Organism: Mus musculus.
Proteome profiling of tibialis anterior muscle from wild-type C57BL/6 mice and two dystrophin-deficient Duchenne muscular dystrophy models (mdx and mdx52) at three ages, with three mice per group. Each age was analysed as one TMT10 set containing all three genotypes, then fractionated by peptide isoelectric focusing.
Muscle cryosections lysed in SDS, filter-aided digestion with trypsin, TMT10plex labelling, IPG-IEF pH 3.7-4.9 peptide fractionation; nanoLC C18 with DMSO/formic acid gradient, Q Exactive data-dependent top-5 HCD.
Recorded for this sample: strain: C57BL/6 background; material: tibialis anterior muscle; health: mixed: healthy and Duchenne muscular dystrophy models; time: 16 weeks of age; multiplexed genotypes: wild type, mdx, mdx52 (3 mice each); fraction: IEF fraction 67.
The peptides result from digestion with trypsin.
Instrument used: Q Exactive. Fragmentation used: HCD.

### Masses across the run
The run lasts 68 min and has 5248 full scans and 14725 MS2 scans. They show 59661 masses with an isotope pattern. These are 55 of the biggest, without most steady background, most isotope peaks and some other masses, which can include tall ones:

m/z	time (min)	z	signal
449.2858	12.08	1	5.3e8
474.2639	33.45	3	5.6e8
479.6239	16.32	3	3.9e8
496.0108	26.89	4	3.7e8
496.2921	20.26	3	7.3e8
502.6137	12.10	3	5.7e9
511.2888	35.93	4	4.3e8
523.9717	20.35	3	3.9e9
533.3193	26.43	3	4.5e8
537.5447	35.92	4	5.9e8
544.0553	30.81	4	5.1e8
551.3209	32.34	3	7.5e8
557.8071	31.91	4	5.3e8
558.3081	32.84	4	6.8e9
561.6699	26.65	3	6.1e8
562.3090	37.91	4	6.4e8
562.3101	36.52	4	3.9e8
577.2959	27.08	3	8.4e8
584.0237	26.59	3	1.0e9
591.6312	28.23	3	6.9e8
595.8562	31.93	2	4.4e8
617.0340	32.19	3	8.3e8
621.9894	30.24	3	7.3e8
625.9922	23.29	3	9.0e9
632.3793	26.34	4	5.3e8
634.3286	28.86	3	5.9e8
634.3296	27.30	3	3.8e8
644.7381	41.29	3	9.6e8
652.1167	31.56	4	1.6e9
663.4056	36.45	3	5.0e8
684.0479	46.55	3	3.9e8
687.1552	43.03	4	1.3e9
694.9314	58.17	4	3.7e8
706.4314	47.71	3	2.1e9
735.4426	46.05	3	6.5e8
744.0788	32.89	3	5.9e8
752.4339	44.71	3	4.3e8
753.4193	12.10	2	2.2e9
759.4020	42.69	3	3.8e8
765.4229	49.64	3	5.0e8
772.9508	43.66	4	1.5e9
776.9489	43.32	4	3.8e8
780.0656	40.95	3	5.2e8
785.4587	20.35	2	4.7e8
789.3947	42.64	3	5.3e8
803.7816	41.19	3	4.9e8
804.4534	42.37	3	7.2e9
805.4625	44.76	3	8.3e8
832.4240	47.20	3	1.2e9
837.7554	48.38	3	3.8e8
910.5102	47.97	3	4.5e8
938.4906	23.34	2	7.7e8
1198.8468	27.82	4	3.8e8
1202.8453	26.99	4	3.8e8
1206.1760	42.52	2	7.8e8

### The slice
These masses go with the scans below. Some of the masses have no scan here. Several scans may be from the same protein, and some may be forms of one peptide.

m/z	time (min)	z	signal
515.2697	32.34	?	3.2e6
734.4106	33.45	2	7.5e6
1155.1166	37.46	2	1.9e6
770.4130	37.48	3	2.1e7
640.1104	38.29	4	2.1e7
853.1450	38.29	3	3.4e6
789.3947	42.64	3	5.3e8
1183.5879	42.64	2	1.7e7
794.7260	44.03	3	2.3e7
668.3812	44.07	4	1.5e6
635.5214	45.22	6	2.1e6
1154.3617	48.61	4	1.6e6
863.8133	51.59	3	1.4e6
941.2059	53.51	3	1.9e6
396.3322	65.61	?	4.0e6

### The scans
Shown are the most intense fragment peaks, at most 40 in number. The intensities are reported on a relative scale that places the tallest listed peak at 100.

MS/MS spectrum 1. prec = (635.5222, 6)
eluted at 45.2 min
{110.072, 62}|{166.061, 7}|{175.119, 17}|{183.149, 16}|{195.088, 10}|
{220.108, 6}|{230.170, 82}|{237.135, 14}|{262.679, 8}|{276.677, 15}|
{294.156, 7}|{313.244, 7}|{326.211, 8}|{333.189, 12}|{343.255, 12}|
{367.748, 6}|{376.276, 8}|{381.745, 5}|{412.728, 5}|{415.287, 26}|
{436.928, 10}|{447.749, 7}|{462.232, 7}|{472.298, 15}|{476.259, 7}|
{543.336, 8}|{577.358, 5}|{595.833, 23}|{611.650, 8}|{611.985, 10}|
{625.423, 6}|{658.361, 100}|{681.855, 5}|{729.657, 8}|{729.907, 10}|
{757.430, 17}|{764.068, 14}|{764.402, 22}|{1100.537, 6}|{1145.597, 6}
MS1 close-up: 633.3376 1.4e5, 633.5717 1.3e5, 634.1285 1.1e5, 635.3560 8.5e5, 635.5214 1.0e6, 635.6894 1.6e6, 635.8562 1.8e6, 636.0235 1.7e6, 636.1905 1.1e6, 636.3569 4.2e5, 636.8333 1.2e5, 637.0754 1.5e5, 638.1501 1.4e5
Peak labels: 110.072 -> imm(H) | 175.119 -> y1 | 195.088 -> HG internal | 230.170 -> cleaved tag | 237.135 -> VH internal | 294.156 -> VHG internal | 333.189 -> y3 | 343.255 -> b1 | 415.287 -> GK(tmt) internal | 436.928 -> b8+++ | 447.749 -> b6++ | 462.232 -> y4 | 472.298 -> b2 | 476.259 -> b7++ | 543.336 -> b3 | 595.833 -> y8++ | 625.423 -> GK(tmt)PL internal | 658.361 -> b4 | 681.855 -> y10++ | 757.430 -> b5 | 764.068 -> y17+++ | 764.402 -> y17+++ isotope | 1145.597 -> y17++
Potential peptides:
1. (tmt)-LEADVHGK(tmt)PLPTIEW(diox)LRGDK(tmt)EIEESAR (prob. 75%)

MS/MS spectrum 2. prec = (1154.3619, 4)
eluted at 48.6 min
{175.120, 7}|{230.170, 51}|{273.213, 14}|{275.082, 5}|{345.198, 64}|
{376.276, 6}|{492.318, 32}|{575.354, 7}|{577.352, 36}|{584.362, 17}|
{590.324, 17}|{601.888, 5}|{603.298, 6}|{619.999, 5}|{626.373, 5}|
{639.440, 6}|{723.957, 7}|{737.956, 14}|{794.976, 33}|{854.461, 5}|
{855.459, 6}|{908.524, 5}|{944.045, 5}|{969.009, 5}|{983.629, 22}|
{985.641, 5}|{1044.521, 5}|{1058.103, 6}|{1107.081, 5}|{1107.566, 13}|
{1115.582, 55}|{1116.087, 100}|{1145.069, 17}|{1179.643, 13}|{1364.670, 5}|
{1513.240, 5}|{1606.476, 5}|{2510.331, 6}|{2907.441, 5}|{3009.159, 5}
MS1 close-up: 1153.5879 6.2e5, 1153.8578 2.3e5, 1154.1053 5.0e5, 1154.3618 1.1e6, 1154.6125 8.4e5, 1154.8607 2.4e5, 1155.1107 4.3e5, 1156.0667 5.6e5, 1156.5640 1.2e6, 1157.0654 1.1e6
Peak labels: 230.170 -> cleaved tag | 275.082 -> C(cam)N internal | 345.198 -> b1 | 376.276 -> y1 | 492.318 -> b5++ | 575.354 -> b7-H2O++ | 577.352 -> y4 | 584.362 -> b7++ | 590.324 -> y9++ | 603.298 -> PPRHD internal | 626.373 -> b4 | 639.440 -> PIAK(tmt) internal | 737.956 -> b10++ | 794.976 -> b11++ | 854.461 -> y13++ | 983.629 -> b5 | 1179.643 -> y9
Potential peptides:
1. (tmt)-DPIAK(tmt)PSPPINPEAIDTTC(cam)NSVELTWQPPRHDGGSK(tmt) picked at isotope +2 (prob. 80%)
2. (tmt)-DPIAK(tmt)PSPPINPEAIDTTC(cam)N(deam)SVELTWQPPRHDGGSK(tmt) picked at isotope +1 (prob. 5%)
The extra dalton could be deamidation or an isotope peak.

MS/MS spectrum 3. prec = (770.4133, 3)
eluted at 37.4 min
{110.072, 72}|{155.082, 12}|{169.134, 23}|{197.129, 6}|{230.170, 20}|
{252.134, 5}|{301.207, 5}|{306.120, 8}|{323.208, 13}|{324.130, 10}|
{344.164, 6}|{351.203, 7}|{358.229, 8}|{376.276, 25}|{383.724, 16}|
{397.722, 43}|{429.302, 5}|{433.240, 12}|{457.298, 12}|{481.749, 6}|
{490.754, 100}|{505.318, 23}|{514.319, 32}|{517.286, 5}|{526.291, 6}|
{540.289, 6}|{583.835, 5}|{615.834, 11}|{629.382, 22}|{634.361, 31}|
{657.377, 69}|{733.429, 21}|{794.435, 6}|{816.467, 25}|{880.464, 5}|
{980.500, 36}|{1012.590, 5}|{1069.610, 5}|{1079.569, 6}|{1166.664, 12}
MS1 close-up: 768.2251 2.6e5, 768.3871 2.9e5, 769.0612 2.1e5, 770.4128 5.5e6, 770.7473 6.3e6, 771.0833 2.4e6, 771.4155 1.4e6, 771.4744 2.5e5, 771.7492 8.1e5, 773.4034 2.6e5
Peak labels: 110.072 -> imm(H) | 155.082 -> PG internal | 169.134 -> VP-CO internal | 197.129 -> VP internal | 230.170 -> cleaved tag | 252.134 -> PGP internal | 301.207 -> b1 | 324.130 -> HAD internal | 344.164 -> PVM(ox) internal | 351.203 -> VPGP internal | 358.229 -> b2 | 376.276 -> y1 | 397.722 -> b6++ | 429.302 -> a3 | 433.240 -> b7++ | 457.298 -> b3 | 481.749 -> b8-H2O++ | 490.754 -> b8++ | 505.318 -> y2 | 514.319 -> b4 | 540.289 -> b9++ | 583.835 -> y9-CH4SO++ | 615.834 -> y9++ | 629.382 -> a5 | 634.361 -> y3 | 657.377 -> b5 | 733.429 -> y4 | 794.435 -> b6 | 816.467 -> y5-CH4SO | 880.464 -> y5 | 980.500 -> b8 | 1012.590 -> y7-CH4SO | 1069.610 -> y8-CH4SO | 1079.569 -> b9 | 1166.664 -> y9-CH4SO
Potential peptides:
1. (tmt)-AGVGE(me)HADVPGPVM(ox)VEEK(tmt) (prob. 85%)

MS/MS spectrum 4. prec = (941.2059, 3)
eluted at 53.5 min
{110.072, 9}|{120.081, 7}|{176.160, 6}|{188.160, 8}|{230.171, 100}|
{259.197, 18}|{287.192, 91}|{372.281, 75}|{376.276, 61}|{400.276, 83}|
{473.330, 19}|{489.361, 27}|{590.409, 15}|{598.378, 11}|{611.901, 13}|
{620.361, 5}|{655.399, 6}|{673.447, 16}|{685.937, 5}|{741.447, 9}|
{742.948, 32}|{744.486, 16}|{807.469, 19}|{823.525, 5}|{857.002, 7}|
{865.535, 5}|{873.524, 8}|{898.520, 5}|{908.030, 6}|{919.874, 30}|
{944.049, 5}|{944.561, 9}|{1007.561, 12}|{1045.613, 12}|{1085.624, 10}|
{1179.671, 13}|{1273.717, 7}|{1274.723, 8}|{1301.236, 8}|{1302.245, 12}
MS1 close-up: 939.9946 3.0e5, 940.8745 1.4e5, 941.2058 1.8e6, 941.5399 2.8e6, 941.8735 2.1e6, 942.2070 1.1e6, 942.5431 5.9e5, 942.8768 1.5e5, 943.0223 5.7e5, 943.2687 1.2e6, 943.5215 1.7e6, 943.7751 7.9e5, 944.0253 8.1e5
Peak labels: 120.081 -> imm(F) | 230.171 -> cleaved tag | 259.197 -> a1 | 287.192 -> b1 | 372.281 -> a2 | 376.276 -> y1 | 400.276 -> b2 | 489.361 -> y2 | 590.409 -> y3 | 598.378 -> b4 | 611.901 -> b8++ | 620.361 -> K(tmt)FD internal | 655.399 -> b5 | 673.447 -> y4-CH4SO | 742.948 -> b10++ | 744.486 -> y5-CH4SO | 807.469 -> b11++ | 823.525 -> PTGPIK(tmt) internal | 857.002 -> b12++ | 865.535 -> b7 | 873.524 -> y6-CH4SO | 898.520 -> b13-H2O++ | 919.874 -> prec-CH4SO+++ | 944.561 -> y7-CH4SO | 1007.561 -> b15++ | 1045.613 -> y8-CH4SO | 1273.717 -> y10-CH4SO | 1274.723 -> y10-CH4SO isotope
Potential peptides:
1. (tmt)-GIPTGPIK(tmt)FDEVTAEAM(ox)TLK(tmt) (prob. 99%)

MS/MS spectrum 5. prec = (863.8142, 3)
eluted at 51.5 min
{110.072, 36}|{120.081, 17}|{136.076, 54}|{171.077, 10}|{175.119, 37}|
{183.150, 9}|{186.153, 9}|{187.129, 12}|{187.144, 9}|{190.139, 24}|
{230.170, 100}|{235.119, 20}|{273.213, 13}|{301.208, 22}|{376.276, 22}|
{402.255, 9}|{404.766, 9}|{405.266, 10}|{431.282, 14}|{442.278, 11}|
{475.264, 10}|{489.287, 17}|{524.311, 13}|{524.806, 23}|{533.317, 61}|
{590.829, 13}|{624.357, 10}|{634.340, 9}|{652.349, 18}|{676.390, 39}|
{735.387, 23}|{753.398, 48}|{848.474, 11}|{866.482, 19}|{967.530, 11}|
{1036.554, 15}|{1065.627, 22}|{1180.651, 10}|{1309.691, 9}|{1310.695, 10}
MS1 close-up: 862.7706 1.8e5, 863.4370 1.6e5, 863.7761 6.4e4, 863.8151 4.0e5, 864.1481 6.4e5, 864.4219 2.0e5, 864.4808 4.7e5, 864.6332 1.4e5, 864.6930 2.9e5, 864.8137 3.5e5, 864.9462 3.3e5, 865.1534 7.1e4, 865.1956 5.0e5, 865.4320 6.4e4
Peak labels: 136.076 -> imm(Y) | 175.119 -> y1 | 230.170 -> cleaved tag | 273.213 -> a1 | 301.208 -> b1 | 402.255 -> b2 | 404.766 -> y4++ | 489.287 -> b3 | 524.311 -> y6-H2O++ | 524.806 -> y6-NH3++ | 533.317 -> y6++ | 590.829 -> y7++ | 624.357 -> a4 | 634.340 -> b4-H2O | 652.349 -> b4 | 735.387 -> b5-H2O | 753.398 -> b5 | 848.474 -> b6-H2O | 866.482 -> b6 | 967.530 -> b7 | 1036.554 -> b8-H2O | 1065.627 -> y6 | 1180.651 -> y7 | 1309.691 -> y8 | 1310.695 -> y8 isotope
Potential peptides:
1. (tmt)-ATSYTITSLIEN(deam)QEYK(tmt)IR (prob. 90%)

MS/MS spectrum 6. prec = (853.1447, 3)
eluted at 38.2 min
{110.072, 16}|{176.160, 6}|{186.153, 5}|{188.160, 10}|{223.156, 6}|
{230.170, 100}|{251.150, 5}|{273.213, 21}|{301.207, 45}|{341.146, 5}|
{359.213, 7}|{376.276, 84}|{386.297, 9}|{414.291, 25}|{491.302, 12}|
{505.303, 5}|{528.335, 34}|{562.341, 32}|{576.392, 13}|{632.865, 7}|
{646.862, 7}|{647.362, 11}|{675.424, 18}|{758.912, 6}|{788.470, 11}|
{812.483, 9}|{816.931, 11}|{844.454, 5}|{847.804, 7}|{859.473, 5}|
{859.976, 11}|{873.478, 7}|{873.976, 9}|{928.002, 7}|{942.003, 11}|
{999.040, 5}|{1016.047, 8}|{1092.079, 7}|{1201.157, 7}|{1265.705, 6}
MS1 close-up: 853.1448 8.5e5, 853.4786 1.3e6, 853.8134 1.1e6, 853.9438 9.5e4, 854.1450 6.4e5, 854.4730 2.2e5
Peak labels: 110.072 -> imm(H) | 223.156 -> LH-CO internal | 230.170 -> cleaved tag | 251.150 -> LH internal | 273.213 -> a1 | 301.207 -> b1 | 341.146 -> PEN internal | 376.276 -> y1 | 386.297 -> a2 | 414.291 -> b2 | 491.302 -> y2 | 505.303 -> b7++ | 528.335 -> b3 | 562.341 -> y3 | 646.862 -> b10++ | 647.362 -> b10++ isotope | 675.424 -> y4 | 812.483 -> y5 | 816.931 -> b13++ | 844.454 -> y13-NH3++ | 873.478 -> b14++ | 873.976 -> b14++ isotope | 942.003 -> b15++ | 1265.705 -> y9
Potential peptides:
1. (tmt)-AINPIDRPGEPENLHIADK(tmt) (prob. 99%)

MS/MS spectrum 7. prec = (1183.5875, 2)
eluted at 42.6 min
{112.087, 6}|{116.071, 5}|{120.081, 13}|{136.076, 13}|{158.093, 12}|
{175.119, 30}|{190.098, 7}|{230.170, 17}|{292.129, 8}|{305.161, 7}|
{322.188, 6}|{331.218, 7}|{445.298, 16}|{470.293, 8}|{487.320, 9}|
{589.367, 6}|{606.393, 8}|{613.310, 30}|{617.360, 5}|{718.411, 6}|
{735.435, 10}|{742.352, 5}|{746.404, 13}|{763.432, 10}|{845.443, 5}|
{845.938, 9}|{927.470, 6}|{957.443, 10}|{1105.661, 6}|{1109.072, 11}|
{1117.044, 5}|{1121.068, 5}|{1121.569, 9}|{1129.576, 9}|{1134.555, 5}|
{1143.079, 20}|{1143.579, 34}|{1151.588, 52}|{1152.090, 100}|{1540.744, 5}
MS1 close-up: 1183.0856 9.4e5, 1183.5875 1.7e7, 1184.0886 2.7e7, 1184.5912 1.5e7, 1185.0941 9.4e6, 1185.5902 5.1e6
Peak labels: 112.087 -> imm(R-NH3) | 120.081 -> imm(F) | 136.076 -> imm(Y) | 158.093 -> y1-NH3 | 175.119 -> y1 | 230.170 -> cleaved tag | 305.161 -> y2-NH3 | 322.188 -> y2 | 331.218 -> b1 | 470.293 -> b2-NH3 | 487.320 -> b2 | 606.393 -> a3 | 613.310 -> y4 | 617.360 -> b3-NH3 | 735.435 -> a4 | 742.352 -> y5 | 746.404 -> b4-NH3 | 763.432 -> b4 | 957.443 -> y7 | 1151.588 -> prec-CH4SO++ | 1152.090 -> prec-CH4SO++ isotope
Potential peptides:
1. (tmt)-TRFEVTGLM(ox)ENTEYQFR (prob. 99%)

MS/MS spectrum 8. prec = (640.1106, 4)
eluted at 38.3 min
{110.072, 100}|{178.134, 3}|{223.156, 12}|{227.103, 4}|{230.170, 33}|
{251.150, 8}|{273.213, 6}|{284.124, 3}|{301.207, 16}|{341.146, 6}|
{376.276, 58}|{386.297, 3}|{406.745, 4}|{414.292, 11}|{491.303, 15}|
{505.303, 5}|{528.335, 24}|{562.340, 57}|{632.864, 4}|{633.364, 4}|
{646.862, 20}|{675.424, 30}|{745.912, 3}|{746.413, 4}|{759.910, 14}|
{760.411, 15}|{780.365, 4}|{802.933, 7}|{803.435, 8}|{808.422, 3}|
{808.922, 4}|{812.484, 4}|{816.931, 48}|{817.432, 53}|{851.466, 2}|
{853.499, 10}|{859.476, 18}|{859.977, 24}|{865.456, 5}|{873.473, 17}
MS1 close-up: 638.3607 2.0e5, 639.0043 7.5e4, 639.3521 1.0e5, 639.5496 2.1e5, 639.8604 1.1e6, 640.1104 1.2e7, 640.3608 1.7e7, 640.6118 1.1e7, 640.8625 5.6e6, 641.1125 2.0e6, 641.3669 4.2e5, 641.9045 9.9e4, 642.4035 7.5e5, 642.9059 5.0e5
The same neutral mass as scan 6, in a different charge state and at about the same time. Recurring here: scan 6's b10++, b13++, b14++, y1, y2, y3, y4 and y5.
Peak labels: 110.072 -> imm(H) | 223.156 -> LH-CO internal | 227.103 -> EP internal | 230.170 -> cleaved tag | 251.150 -> LH internal | 273.213 -> a1 | 284.124 -> PGE internal | 301.207 -> b1 | 341.146 -> PEN internal | 376.276 -> y1 | 386.297 -> a2 | 406.745 -> y5++ | 414.292 -> b2 | 491.303 -> y2 | 505.303 -> b7++ | 528.335 -> b3 | 562.340 -> y3 | 646.862 -> b10++ | 675.424 -> y4 | 759.910 -> b12++ | 760.411 -> b12++ isotope | 808.422 -> b13-NH3++ | 808.922 -> b13-NH3++ isotope | 812.484 -> y5 | 816.931 -> b13++ | 817.432 -> b13++ isotope | 853.499 -> b6 | 873.473 -> b14++
Potential peptides:
1. (tmt)-AINPIDRPGEPENLHIADK(tmt) (prob. 99%)

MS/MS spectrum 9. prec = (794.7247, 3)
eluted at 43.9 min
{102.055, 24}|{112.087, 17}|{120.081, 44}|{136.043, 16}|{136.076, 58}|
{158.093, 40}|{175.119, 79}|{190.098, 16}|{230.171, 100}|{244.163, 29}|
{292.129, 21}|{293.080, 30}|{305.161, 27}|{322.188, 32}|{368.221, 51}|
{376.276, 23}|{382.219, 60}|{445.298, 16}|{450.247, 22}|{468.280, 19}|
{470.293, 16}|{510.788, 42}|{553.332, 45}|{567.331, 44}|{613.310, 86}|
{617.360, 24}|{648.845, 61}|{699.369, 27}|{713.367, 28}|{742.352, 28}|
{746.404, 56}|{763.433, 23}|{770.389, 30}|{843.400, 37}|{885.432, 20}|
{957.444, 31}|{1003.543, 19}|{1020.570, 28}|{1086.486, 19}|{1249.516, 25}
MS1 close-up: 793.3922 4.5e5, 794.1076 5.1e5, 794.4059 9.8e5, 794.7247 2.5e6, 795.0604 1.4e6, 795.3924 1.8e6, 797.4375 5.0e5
Against scan 7, this peptide measures about 15.99 Da heavier. Shared peaks include that scan's b4, y1, y2, y4, y5 and y7.
Peak labels: 102.055 -> imm(E) | 112.087 -> imm(R-NH3) | 120.081 -> imm(F) | 136.076 -> imm(Y) | 158.093 -> y1-NH3 | 175.119 -> y1 | 230.171 -> cleaved tag | 244.163 -> b2++ | 292.129 -> YQ internal | 293.080 -> M(diox)E internal | 305.161 -> y2-NH3 | 322.188 -> y2 | 382.219 -> b4++ | 450.247 -> y3 | 470.293 -> b2-NH3 | 510.788 -> b7++ | 567.331 -> b8++ | 613.310 -> y4 | 617.360 -> b3-NH3 | 648.845 -> b9++ | 713.367 -> b10++ | 742.352 -> y5 | 746.404 -> b4-NH3 | 763.433 -> b4 | 770.389 -> b11++ | 843.400 -> y6 | 885.432 -> b13++ | 957.444 -> y7 | 1003.543 -> b7-NH3 | 1020.570 -> b7 | 1086.486 -> y8 | 1249.516 -> y9
Potential peptides:
1. (tmt)-TRFEVTGLM(diox)ENTEYQFR (prob. 90%)

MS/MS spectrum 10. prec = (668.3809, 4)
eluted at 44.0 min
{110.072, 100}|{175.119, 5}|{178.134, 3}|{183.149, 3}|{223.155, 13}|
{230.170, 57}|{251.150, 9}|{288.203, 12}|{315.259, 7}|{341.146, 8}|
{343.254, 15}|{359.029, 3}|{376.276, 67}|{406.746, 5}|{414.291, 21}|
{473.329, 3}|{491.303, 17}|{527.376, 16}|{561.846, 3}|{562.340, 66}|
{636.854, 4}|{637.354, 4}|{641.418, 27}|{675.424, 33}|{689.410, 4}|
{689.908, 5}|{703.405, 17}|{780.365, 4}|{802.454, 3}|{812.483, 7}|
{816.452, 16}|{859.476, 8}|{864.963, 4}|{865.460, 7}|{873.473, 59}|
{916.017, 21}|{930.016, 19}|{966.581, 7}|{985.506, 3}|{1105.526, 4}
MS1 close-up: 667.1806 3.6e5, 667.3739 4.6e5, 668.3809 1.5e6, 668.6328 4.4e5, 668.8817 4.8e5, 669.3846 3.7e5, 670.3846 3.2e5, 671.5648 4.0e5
Compared with scan 8, this peptide measures about 113.08 Da heavier. Recurring here: that scan's y1, y2, y3, y4, y5 and y5++. Moved by the same mass, divided by the ion's charge: scan 8's b1 to 414.291 (b2 here), b2 to 527.376 (b3 here), b3 to 641.418 (b4 here), b6 to 966.581 (b7 here), b7++ to 561.846 (b8++ here).
Peak labels: 110.072 -> imm(H) | 223.155 -> LH-CO internal | 230.170 -> cleaved tag | 251.150 -> LH internal | 315.259 -> a1 | 341.146 -> PEN internal | 343.254 -> b1 | 376.276 -> y1 | 406.746 -> y5++ | 414.291 -> b2 | 491.303 -> y2 | 527.376 -> b3 | 561.846 -> b8++ | 562.340 -> y3 | 641.418 -> b4 | 675.424 -> y4 | 703.405 -> b11++ | 812.483 -> y5 | 816.452 -> b13++ | 864.963 -> b14-NH3++ | 865.460 -> b14-NH3++ isotope | 873.473 -> b14++ | 930.016 -> b15++ | 966.581 -> b7
Potential peptides:
1. (tmt)-LAINPIDRPGEPENLHIADK(tmt) (prob. 99%)

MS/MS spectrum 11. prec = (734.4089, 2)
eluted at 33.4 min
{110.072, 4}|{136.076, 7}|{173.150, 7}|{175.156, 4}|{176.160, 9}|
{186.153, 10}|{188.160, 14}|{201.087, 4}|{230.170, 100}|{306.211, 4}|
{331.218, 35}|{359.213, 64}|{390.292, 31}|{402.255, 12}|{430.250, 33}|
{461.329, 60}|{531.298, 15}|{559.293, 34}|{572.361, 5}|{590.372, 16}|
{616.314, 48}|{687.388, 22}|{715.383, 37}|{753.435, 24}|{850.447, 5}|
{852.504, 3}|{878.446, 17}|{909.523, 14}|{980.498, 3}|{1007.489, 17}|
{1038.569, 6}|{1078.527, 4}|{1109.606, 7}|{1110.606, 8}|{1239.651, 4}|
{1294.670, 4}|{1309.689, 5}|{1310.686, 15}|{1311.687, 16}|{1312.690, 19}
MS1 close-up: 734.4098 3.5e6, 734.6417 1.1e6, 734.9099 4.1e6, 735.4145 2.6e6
Peak labels: none made
Potential peptides: no reliable match

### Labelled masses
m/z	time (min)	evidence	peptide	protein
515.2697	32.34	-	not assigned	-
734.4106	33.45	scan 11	not assigned	-
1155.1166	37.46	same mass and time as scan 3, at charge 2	(tmt)-AGVGE(me)HADVPGPVM(ox)VEEK(tmt)	Ttn
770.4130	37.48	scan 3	(tmt)-AGVGE(me)HADVPGPVM(ox)VEEK(tmt)	Ttn
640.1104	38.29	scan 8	(tmt)-AINPIDRPGEPENLHIADK(tmt)	Ttn
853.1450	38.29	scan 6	(tmt)-AINPIDRPGEPENLHIADK(tmt)	Ttn
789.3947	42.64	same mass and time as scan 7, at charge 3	(tmt)-TRFEVTGLM(ox)ENTEYQFR	Ttn
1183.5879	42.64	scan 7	(tmt)-TRFEVTGLM(ox)ENTEYQFR	Ttn
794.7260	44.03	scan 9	(tmt)-TRFEVTGLM(diox)ENTEYQFR	Ttn
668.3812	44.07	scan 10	(tmt)-LAINPIDRPGEPENLHIADK(tmt)	Ttn
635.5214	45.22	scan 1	(tmt)-LEADVHGK(tmt)PLPTIEW(diox)LRGDK(tmt)EIEESAR (uncertain)	Ttn, if the peptide is right
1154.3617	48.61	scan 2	(tmt)-DPIAK(tmt)PSPPINPEAIDTTC(cam)NSVELTWQPPRHDGGSK(tmt) picked at isotope +2 (uncertain)	Ttn
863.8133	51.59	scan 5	(tmt)-ATSYTITSLIEN(deam)QEYK(tmt)IR	Ttn
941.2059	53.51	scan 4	(tmt)-GIPTGPIK(tmt)FDEVTAEAM(ox)TLK(tmt)	Ttn
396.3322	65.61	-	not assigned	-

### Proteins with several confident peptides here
- Scans 2, 3, 4, 5, 6, 7, 8, 9 and 10: 7 peptides of Titin (Ttn, A2ASS6). These scans cover residues 18897-18932, 19882-19901, 21436-21452, 21866-21885, 23602-23619 and 24708-24725 of its 35213 residues. Scan 1 may belong here too.